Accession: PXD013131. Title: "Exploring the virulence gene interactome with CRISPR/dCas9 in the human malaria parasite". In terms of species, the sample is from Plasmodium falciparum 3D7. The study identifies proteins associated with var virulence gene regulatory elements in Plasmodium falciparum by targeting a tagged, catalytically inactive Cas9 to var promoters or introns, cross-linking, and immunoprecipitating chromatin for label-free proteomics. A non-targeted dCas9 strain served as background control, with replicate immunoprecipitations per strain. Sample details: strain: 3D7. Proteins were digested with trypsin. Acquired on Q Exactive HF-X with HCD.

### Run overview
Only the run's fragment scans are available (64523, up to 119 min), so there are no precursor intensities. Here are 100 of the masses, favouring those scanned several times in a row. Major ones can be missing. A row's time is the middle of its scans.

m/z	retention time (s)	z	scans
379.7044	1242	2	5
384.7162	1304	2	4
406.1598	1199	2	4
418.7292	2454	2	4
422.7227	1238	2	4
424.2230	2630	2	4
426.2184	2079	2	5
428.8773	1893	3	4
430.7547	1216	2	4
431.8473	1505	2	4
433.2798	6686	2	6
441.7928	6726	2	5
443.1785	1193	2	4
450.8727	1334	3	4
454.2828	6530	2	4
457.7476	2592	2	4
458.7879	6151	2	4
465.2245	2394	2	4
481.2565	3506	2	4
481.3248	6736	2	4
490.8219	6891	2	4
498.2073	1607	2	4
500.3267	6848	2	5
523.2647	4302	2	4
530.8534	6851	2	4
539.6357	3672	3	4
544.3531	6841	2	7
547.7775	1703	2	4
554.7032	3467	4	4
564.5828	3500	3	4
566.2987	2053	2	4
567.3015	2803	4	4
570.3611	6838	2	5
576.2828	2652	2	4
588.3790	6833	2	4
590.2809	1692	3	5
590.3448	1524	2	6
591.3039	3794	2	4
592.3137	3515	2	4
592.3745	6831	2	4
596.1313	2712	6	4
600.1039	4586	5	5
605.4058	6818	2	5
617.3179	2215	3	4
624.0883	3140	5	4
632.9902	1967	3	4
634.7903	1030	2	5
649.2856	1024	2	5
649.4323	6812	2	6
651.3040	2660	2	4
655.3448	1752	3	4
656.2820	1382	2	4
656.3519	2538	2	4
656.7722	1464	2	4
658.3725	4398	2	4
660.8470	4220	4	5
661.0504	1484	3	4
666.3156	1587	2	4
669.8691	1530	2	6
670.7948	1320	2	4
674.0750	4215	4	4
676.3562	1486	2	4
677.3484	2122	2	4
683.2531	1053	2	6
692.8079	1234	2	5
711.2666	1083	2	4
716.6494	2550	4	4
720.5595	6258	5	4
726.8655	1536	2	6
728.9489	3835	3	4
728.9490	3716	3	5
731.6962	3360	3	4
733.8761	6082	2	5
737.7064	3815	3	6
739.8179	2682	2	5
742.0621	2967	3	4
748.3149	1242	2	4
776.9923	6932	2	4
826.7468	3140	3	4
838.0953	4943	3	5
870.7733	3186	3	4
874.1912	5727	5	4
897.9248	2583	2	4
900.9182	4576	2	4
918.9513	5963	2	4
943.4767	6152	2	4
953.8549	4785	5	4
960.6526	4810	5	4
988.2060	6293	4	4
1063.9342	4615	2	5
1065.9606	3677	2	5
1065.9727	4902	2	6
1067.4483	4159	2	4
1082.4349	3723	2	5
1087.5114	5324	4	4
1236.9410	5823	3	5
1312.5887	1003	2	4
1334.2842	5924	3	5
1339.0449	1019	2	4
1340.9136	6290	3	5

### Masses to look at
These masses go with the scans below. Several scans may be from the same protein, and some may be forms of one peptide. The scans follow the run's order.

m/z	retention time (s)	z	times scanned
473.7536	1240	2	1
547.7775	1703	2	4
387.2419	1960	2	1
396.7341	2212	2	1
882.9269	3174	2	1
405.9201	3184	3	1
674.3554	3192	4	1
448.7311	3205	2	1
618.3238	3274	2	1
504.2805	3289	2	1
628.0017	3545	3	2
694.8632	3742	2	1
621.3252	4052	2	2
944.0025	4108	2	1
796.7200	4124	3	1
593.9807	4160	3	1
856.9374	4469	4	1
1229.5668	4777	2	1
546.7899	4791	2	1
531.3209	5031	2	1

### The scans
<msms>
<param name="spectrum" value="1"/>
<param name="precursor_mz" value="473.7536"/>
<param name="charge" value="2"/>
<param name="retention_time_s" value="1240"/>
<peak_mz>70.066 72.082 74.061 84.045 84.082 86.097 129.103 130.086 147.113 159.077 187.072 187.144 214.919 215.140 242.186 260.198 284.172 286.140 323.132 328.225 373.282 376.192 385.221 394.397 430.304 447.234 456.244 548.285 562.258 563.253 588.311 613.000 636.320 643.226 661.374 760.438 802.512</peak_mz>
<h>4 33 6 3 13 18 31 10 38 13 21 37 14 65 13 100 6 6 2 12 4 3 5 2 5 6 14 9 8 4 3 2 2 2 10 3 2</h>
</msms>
Candidate: GEVIYTHK [0.99]
Assignments: 72.082: immonium V | 74.061: immonium T | 84.045: immonium E-H2O | 84.082: immonium K-NH3 | 86.097: immonium L/I | 129.103: y1-H2O | 130.086: y1-NH3 | 147.113: y1 | 159.077: a2 | 187.072: b2 | 284.172: y2 | 286.140: b3 | 385.221: y3 | 548.285: y4 | 661.374: y5 | 760.438: y6

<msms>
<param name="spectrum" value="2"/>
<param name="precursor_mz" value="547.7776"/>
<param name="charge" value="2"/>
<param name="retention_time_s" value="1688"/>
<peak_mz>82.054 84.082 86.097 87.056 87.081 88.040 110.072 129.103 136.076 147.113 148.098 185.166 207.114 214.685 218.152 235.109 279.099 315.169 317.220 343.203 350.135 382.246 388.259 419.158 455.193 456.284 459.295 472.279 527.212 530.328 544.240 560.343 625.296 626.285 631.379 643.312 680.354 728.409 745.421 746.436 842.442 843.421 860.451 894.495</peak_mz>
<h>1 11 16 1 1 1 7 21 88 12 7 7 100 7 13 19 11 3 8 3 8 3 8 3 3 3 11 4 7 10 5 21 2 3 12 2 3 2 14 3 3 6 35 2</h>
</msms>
Candidate: FSDNKELNK [0.70]
Assignments: 84.082: immonium K-NH3 | 86.097: immonium L/I | 87.056: immonium N | 88.040: immonium D | 129.103: y1-H2O | 147.113: y1 | 207.114: a2 | 235.109: b2 | 350.135: b3 | 631.379: y5 | 745.421: y6 | 842.442: y7-H2O | 843.421: y7-NH3 | 860.451: y7

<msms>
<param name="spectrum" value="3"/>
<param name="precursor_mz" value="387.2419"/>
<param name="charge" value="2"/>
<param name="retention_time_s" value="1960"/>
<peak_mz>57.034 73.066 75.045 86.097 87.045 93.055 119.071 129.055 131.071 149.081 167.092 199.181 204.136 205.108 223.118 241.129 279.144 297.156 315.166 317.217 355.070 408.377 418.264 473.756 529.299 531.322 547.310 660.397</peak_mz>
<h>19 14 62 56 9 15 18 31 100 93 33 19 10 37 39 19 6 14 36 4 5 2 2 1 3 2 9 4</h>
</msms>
Candidate: LIETIGK [0.99]
Assignments: 86.097: immonium L/I | 199.181: a2 | 204.136: y2 | 317.217: y3 | 418.264: y4 | 529.299: y5-H2O | 547.310: y5 | 660.397: y6

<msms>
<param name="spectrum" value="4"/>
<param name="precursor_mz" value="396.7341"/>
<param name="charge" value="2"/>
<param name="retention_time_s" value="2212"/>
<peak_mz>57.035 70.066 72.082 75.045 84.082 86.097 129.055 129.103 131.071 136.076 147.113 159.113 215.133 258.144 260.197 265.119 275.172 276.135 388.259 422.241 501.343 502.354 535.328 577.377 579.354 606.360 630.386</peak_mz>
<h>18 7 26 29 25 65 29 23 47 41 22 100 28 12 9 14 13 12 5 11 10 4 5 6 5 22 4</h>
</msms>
Candidate: SVALFQK [0.99]
Assignments: 72.082: immonium V | 84.082: immonium K-NH3 | 86.097: immonium L/I | 129.103: y1-H2O | 147.113: y1 | 159.113: a2 | 258.144: b3 | 275.172: y2 | 276.135: internal FQ | 422.241: y3 | 535.328: y4 | 606.360: y5

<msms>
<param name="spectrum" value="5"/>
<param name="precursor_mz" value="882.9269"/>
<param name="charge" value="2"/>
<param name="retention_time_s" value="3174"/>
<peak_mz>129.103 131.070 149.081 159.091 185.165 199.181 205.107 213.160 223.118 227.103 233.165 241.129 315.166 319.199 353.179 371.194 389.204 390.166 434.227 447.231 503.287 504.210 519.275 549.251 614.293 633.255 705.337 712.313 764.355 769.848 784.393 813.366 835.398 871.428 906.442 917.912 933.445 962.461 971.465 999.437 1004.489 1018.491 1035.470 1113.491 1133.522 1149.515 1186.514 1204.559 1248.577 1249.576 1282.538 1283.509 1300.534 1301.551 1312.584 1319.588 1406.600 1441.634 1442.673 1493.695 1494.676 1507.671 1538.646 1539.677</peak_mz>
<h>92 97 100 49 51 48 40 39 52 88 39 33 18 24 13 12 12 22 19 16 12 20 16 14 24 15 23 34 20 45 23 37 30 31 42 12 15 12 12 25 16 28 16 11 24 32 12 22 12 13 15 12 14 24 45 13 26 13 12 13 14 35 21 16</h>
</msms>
Candidate: LIPEYNEAANM(+15.99)LNEK [0.99]
Assignments: 129.103: y1-H2O | 199.181: a2 | 503.287: y4 | 712.313: y12-H2O^2+ | 764.355: y6 | 769.848: y13^2+ | 835.398: y7 | 906.442: y8 | 1035.470: y9 | 1149.515: y10 | 1312.584: y11 | 1441.634: y12

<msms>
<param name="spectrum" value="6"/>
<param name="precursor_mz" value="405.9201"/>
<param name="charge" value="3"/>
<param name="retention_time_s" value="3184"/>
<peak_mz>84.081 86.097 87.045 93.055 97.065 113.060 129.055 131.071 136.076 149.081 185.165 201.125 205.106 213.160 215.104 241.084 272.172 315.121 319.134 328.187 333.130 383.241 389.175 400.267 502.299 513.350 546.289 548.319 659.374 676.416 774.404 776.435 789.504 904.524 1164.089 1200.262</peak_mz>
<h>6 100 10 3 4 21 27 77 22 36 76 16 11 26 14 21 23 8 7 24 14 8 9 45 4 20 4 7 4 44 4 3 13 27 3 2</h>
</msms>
Candidate: VLVDIYIPRK [0.99]
Assignments: 84.081: immonium K-NH3 | 86.097: immonium L/I | 136.076: immonium Y | 185.165: a2 | 213.160: b2 | 215.104: internal VD | 328.187: internal LVD | 383.241: y3-NH3 | 400.267: y3 | 502.299: y8^2+ | 513.350: y4 | 676.416: y5 | 789.504: y6 | 904.524: y7

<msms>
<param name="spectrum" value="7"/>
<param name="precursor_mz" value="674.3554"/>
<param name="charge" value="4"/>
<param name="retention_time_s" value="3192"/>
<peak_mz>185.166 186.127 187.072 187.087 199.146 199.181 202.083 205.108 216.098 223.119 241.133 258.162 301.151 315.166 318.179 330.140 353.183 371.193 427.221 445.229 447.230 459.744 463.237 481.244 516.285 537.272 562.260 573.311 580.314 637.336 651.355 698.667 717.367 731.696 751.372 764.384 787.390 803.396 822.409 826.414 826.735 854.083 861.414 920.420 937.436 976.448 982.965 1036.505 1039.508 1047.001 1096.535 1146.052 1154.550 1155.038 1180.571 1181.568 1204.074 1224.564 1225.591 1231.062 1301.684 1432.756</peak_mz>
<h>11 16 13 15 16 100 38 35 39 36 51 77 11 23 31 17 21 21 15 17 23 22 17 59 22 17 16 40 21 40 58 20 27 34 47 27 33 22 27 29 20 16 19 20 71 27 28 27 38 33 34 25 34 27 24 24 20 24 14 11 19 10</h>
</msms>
Candidate: LIPAKEHGAVQINVGMVDANGVYNGK [0.90]
Assignments: 199.181: a2 | 301.151: y3-NH3 | 318.179: y3 | 481.244: y4 | 580.314: y5 | 637.336: y6 | 751.372: y7 | 822.409: y8 | 920.420: y9-NH3 | 937.436: y9 | 1036.505: y10 | 1224.564: y12

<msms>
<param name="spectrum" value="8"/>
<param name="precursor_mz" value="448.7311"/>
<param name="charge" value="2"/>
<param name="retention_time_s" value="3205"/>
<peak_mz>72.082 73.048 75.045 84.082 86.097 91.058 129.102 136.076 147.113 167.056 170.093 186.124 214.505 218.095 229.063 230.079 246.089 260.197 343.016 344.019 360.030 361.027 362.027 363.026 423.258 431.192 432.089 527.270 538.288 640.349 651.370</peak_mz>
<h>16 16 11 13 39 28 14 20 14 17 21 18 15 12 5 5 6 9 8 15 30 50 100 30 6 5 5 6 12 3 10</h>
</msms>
Candidate: NMIDYLK [0.99]
Assignments: 84.082: immonium K-NH3 | 86.097: immonium L/I | 129.102: y1-H2O | 136.076: immonium Y | 147.113: y1 | 218.095: a2 | 229.063: b2-NH3 | 246.089: b2 | 260.197: y2 | 423.258: y3 | 538.288: y4 | 651.370: y5

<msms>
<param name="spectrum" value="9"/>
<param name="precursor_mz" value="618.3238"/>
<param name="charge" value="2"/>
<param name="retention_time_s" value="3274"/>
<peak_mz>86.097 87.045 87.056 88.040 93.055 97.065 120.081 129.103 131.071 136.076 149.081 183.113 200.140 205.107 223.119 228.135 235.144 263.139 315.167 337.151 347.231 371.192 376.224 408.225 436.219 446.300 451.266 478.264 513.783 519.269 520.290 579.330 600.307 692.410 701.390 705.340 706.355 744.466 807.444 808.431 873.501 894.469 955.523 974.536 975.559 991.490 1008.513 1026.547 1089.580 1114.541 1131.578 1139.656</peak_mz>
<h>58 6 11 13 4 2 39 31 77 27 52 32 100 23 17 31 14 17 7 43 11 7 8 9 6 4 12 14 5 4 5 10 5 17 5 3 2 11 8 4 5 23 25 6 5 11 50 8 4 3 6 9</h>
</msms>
Candidate: NLNSDLQYLR [0.99]
Assignments: 86.097: immonium L/I | 87.056: a1 | 88.040: immonium D | 136.076: immonium Y | 200.140: a2 | 228.135: b2 | 315.167: internal LNS | 451.266: y3 | 579.330: y4 | 692.410: y5 | 807.444: y6 | 894.469: y7 | 991.490: y8-NH3 | 1008.513: y8

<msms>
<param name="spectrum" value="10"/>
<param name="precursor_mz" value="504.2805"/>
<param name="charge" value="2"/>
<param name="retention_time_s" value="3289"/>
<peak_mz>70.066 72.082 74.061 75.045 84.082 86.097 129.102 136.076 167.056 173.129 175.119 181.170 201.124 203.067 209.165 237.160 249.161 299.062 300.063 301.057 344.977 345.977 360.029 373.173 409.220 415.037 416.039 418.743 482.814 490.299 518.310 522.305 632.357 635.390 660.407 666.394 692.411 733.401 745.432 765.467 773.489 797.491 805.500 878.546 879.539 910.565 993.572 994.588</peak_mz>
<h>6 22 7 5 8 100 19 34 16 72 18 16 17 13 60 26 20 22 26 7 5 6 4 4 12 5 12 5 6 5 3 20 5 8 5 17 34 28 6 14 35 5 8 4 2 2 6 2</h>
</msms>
Candidate: SDLGLIYAR [0.99]
Assignments: 86.097: immonium L/I | 136.076: immonium Y | 175.119: y1 | 203.067: b2 | 373.173: b4 | 409.220: y3 | 522.305: y4 | 635.390: y5 | 692.411: y6 | 805.500: y7
Looks chimeric with: TVTAM(+15.99)DIVYSLKR, charge 3, m/z 504.94; its peaks: 201.124: b2 | 666.394: y5 | 765.467: y6 | 878.546: y7 | 993.572: y8

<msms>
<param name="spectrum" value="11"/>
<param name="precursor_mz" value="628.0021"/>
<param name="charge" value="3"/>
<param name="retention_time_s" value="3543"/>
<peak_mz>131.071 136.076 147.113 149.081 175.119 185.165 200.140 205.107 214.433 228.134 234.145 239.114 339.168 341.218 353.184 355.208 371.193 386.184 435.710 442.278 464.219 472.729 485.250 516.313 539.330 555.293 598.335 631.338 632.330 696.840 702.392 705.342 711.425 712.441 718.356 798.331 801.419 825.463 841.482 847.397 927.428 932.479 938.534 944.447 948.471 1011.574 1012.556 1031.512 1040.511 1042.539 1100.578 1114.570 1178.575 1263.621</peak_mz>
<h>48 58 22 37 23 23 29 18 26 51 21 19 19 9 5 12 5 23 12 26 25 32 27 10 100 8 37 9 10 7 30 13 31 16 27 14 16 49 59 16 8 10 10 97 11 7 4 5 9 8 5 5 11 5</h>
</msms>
Candidate: THFVLLNIPEYAEHAK [0.99]
Assignments: 136.076: immonium Y | 147.113: y1 | 200.140: y2-H2O | 228.134: internal LN | 239.114: b2 | 341.218: internal LLN | 355.208: y3 | 386.184: b3 | 464.219: y8-NH3^2+ | 472.729: y8^2+ | 485.250: b4 | 555.293: y5 | 598.335: b5 | 711.425: b6 | 718.356: y6 | 825.463: b7 | 847.397: y7 | 927.428: y8-NH3 | 944.447: y8 | 1040.511: y9-NH3

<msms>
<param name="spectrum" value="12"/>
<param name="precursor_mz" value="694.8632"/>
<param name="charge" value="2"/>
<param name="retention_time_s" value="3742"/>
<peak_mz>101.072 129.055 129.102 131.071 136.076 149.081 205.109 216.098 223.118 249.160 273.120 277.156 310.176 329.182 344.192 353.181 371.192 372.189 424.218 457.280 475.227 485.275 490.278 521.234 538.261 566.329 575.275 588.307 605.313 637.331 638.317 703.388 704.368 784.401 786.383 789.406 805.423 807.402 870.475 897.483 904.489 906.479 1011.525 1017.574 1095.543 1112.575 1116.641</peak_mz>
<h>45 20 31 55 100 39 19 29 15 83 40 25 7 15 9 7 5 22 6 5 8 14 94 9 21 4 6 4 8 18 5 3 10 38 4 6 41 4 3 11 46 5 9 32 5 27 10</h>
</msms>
Candidate: YITNIFVNNYK [0.99]
Assignments: 129.102: y1-H2O | 136.076: immonium Y | 249.160: a2 | 277.156: b2 | 310.176: y2 | 329.182: internal ITN | 424.218: y3 | 475.227: internal FVNN | 521.234: y4-NH3 | 538.261: y4 | 588.307: b5-NH3 | 637.331: y5 | 784.401: y6 | 897.483: y7 | 1011.525: y8 | 1095.543: y9-NH3 | 1112.575: y9

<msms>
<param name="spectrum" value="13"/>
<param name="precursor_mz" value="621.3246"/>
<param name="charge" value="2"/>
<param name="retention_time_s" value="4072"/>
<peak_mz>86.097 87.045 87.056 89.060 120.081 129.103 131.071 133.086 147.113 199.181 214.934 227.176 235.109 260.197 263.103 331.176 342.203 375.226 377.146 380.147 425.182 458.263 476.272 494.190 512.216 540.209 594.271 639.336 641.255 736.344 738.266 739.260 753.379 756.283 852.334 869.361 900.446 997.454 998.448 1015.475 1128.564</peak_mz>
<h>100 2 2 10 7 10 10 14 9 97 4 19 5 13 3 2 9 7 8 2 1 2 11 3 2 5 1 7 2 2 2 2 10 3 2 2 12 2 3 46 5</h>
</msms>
Candidate: LIDFNYTDLK [0.99]
Assignments: 86.097: immonium L/I | 87.056: immonium N | 120.081: immonium F | 129.103: y1-H2O | 147.113: y1 | 199.181: a2 | 227.176: b2 | 235.109: internal DF-CO | 260.197: y2 | 263.103: internal DF | 342.203: b3 | 375.226: y3 | 377.146: internal DFN | 380.147: internal YTD | 425.182: internal FNY | 458.263: y4-H2O | 476.272: y4 | 494.190: internal NYTD | 540.209: internal DFNY | 639.336: y5 | 753.379: y6 | 900.446: y7 | 998.448: y8-NH3 | 1015.475: y8 | 1128.564: y9

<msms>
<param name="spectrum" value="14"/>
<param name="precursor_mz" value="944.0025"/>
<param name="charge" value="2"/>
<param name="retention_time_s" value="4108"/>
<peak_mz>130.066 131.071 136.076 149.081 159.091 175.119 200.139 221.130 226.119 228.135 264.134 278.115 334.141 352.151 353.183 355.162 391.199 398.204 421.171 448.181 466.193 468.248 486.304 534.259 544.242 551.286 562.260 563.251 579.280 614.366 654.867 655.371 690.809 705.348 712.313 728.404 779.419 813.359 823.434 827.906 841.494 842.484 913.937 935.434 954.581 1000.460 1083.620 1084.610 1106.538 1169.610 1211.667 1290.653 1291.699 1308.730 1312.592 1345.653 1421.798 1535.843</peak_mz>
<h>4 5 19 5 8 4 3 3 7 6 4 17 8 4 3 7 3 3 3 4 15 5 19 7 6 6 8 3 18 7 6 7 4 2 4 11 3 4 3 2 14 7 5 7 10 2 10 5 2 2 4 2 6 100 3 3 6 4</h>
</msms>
Candidate: STYNLPQEIINQPITR [0.99]
Assignments: 136.076: immonium Y | 175.119: y1 | 200.139: internal NL-CO | 226.119: internal PQ | 228.135: internal NL | 278.115: internal YN | 334.141: b3-H2O | 352.151: b3 | 355.162: internal PQE | 391.199: internal YNL | 448.181: b4-H2O | 466.193: b4 | 468.248: internal LPQE | 486.304: y4 | 551.286: a5 | 562.260: b5-NH3 | 579.280: b5 | 614.366: y5 | 654.867: y11^2+ | 655.371: y11^2+ isotope | 728.404: y6 | 841.494: y7 | 954.581: y8 | 1083.620: y9 | 1211.667: y10 | 1291.699: y11-NH3 | 1308.730: y11 | 1421.798: y12 | 1535.843: y13

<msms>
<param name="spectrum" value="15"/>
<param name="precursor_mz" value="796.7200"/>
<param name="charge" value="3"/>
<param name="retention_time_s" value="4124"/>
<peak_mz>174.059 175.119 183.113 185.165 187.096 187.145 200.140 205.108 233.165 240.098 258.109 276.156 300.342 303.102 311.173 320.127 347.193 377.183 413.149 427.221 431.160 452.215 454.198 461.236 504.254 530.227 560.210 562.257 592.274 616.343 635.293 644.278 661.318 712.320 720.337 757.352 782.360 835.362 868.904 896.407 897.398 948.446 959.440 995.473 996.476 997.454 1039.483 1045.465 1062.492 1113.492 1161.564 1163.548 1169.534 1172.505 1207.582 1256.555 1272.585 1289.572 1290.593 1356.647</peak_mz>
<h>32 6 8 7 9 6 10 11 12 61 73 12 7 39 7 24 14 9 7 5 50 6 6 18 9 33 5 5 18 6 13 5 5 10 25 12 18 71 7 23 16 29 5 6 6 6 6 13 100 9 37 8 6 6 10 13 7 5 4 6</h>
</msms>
Candidate: FLQNINNTSVSSSVNFMNTNR picked at isotope +1 [0.90]
Assignments: 175.119: y1 | 187.096: y3-NH3^2+ | 233.165: a2 | 504.254: y4 | 616.343: b5 | 635.293: y5 | 782.360: y6 | 896.407: y7 | 995.473: y8 | 996.476: y8 isotope | 1169.534: y10 | 1256.555: y11

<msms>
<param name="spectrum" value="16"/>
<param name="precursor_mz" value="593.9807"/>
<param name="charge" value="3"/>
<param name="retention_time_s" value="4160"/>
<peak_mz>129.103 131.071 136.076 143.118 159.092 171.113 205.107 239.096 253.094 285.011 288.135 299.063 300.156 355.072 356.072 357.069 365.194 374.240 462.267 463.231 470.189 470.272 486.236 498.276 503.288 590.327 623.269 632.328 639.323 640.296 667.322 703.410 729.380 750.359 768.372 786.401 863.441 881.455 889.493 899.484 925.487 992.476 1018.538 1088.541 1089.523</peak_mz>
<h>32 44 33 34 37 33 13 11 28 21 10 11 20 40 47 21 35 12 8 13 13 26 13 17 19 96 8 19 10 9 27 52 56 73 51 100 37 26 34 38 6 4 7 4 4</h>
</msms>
Candidate: DHPLGFTILGPEENIK [0.99]
Assignments: 129.103: y1-H2O | 143.118: internal LG-CO | 171.113: internal LG | 253.094: b2 | 365.194: y6^2+ | 374.240: y3 | 463.231: b4 | 470.189: internal PEEN | 498.276: y9-NH3^2+ | 503.288: y4 | 632.328: y5 | 639.323: a6 | 667.322: b6 | 729.380: y6 | 750.359: b7-H2O | 768.372: b7 | 786.401: y7 | 863.441: b8-H2O | 881.455: b8 | 899.484: y8

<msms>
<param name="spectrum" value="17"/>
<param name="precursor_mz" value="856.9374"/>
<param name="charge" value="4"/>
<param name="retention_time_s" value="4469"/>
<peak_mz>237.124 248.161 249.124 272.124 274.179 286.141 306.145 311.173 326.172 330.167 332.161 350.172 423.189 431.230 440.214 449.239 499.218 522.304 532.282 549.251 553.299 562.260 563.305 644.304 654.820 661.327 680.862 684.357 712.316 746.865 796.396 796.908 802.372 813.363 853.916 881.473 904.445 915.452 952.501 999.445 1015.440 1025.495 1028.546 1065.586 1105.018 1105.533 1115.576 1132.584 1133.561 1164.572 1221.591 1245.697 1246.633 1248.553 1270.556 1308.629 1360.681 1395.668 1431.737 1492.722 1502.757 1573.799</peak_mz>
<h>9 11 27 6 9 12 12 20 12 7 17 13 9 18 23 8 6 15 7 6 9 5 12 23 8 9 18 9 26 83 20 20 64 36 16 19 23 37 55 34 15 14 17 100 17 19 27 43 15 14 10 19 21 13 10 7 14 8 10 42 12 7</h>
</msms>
Candidate: VNALQHFAALPNVELTDVPSSGPMGNKDTFVR [0.90]
Assignments: 272.124: internal PSS | 311.173: internal PNV | 330.167: internal LTD | 431.230: y7-H2O^2+ | 440.214: internal PNVE | 522.304: y4 | 553.299: internal PNVEL | 654.820: y12^2+ | 746.865: y14^2+ | 796.396: y15^2+ | 853.916: y16^2+ | 881.473: b8 | 904.445: y17^2+ | 952.501: b9 | 1025.495: y19^2+ | 1065.586: b10 | 1164.572: y10 | 1221.591: y11 | 1308.629: y12 | 1395.668: y13 | 1492.722: y14 | 1502.757: b29^2+ | 1573.799: y15-H2O

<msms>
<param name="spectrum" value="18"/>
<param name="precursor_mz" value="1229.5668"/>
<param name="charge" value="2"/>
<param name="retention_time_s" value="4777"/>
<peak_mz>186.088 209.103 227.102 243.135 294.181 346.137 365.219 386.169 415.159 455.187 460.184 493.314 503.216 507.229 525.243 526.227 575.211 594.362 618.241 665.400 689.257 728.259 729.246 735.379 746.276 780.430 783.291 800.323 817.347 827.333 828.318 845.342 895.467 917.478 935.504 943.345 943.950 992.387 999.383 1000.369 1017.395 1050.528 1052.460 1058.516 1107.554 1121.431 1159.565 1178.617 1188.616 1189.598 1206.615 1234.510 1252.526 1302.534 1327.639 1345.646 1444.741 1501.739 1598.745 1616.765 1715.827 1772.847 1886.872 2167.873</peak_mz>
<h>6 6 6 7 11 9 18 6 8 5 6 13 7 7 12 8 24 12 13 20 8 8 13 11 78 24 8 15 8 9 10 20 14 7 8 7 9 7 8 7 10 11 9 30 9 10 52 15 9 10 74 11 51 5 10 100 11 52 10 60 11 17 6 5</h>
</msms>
Candidate: HATNTPISIDGVPEFEDGTSEEL [0.90]
Assignments: 209.103: b2 | 243.135: y2-H2O | 503.216: internal PEFE | 507.229: b5-H2O | 525.243: b5 | 618.241: internal PEFED | 735.379: b7 | 917.478: b9-H2O | 935.504: b9 | 1050.528: b10 | 1107.554: b11 | 1178.617: a12 | 1188.616: b12-H2O | 1189.598: b12-NH3 | 1206.615: b12 | 1234.510: y11-H2O | 1252.526: y11

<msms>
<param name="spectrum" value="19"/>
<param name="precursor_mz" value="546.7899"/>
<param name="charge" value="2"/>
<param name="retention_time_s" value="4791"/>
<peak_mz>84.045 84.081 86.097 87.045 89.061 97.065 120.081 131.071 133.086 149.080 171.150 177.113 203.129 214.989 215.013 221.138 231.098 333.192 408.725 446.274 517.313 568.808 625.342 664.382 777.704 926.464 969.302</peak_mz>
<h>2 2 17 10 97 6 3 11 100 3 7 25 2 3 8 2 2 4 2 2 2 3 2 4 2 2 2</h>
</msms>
Candidate: EEGLFALWK [0.90]
Assignments: 84.045: immonium E-H2O | 84.081: immonium K-NH3 | 86.097: immonium L/I | 120.081: immonium F | 231.098: a2 | 333.192: y2 | 446.274: y3 | 517.313: y4 | 664.382: y5

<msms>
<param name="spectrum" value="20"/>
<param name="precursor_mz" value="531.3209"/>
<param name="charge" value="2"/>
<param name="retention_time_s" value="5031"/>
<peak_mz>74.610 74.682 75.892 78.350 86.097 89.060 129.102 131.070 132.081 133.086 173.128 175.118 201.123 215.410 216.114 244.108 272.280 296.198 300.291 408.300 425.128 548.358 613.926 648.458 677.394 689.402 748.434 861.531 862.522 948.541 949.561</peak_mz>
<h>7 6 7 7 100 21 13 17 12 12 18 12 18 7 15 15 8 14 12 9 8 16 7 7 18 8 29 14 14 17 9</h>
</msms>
Candidate: ISLAEFILR [0.99]
Assignments: 86.097: immonium L/I | 173.128: a2 | 175.118: y1 | 201.123: b2 | 296.198: b3-H2O | 548.358: y4 | 677.394: y5 | 748.434: y6 | 861.531: y7 | 948.541: y8

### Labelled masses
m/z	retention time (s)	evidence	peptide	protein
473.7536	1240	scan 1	GEVIYTHK	GAP50
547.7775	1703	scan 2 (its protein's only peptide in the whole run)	FSDNKELNK (uncertain)	Transcription initiation factor IIF subunit alpha (Q8IL00), if the peptide is right (rests on one peptide)
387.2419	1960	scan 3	LIETIGK	Serine/threonine-protein phosphatase (Q8ILL9)
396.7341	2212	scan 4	SVALFQK	Serine/threonine-protein phosphatase (Q8ILL9)
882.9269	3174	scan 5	LIPEYNEAANM(+15.99)LNEK	Protein disulfide-isomerase (C0H4Y6)
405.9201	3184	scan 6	VLVDIYIPRK	40S ribosomal protein S21 (Q8IHS5)
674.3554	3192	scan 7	LIPAKEHGAVQINVGMVDANGVYNGK	40S ribosomal protein S21 (Q8IHS5)
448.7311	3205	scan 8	NMIDYLK	EF-hand calcium-binding domain-containing protein, putative (Q8IJF4)
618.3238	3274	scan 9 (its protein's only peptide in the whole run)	NLNSDLQYLR	Uncharacterized protein (Q8IEJ2) (rests on one peptide)
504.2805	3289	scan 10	SDLGLIYAR	Protein CINCH (Q9U0K8)
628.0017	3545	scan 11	THFVLLNIPEYAEHAK	Protein disulfide-isomerase (C0H4Y6)
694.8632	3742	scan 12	YITNIFVNNYK	Heat shock protein 110 (Q8IC01)
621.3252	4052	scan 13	LIDFNYTDLK	EF-hand calcium-binding domain-containing protein, putative (Q8IJF4)
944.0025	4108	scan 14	STYNLPQEIINQPITR	Mitochondrial-processing peptidase subunit beta, putative (Q8I2I2)
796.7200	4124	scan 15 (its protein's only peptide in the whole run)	FLQNINNTSVSSSVNFMNTNR picked at isotope +1	Nuclear polyadenylated RNA-binding protein NAB2, putative (C6KT67) (rests on one peptide)
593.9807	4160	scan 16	DHPLGFTILGPEENIK	Mitochondrial-processing peptidase subunit beta, putative (Q8I2I2)
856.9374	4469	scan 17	VNALQHFAALPNVELTDVPSSGPMGNKDTFVR	GAP50
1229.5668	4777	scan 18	HATNTPISIDGVPEFEDGTSEEL	Protein disulfide-isomerase (C0H4Y6)
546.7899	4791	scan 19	EEGLFALWK	Dicarboxylate/tricarboxylate carrier (Q8IB73)
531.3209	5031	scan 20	ISLAEFILR	Mitochondrial-processing peptidase subunit beta, putative (Q8I2I2)

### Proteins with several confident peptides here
- Scans 1 and 17: 2 peptides of Glideosome-associated protein 50 (GAP50, Q8I2X3). These scans cover residues 319-326 and 338-369 of its 396 residues.
- Scans 3 and 4: 2 peptides of Serine/threonine-protein phosphatase (PF3D7_1423300, Q8ILL9). These scans cover residues 737-743 and 780-786 of its 959 residues.
- Scans 5, 11 and 18: 3 peptides of Protein disulfide-isomerase (PF3D7_0827900, C0H4Y6). These scans cover residues 66-80, 276-291 and 461-483 of its 483 residues.
- Scans 6 and 7: 2 peptides of 40S ribosomal protein S21 (PF3D7_1144000, Q8IHS5). These scans cover residues 7-16 and 23-48 of its 82 residues.
- Scans 8 and 13: 2 peptides of EF-hand calcium-binding domain-containing protein, putative (PF3D7_1025000, Q8IJF4). These scans cover residues 613-622 and 769-775 of its 980 residues.
- Scans 14, 16 and 20: 3 peptides of Mitochondrial-processing peptidase subunit beta, putative (PF3D7_0933600, Q8I2I2). These scans cover residues 28-43, 188-203 and 428-436 of its 484 residues.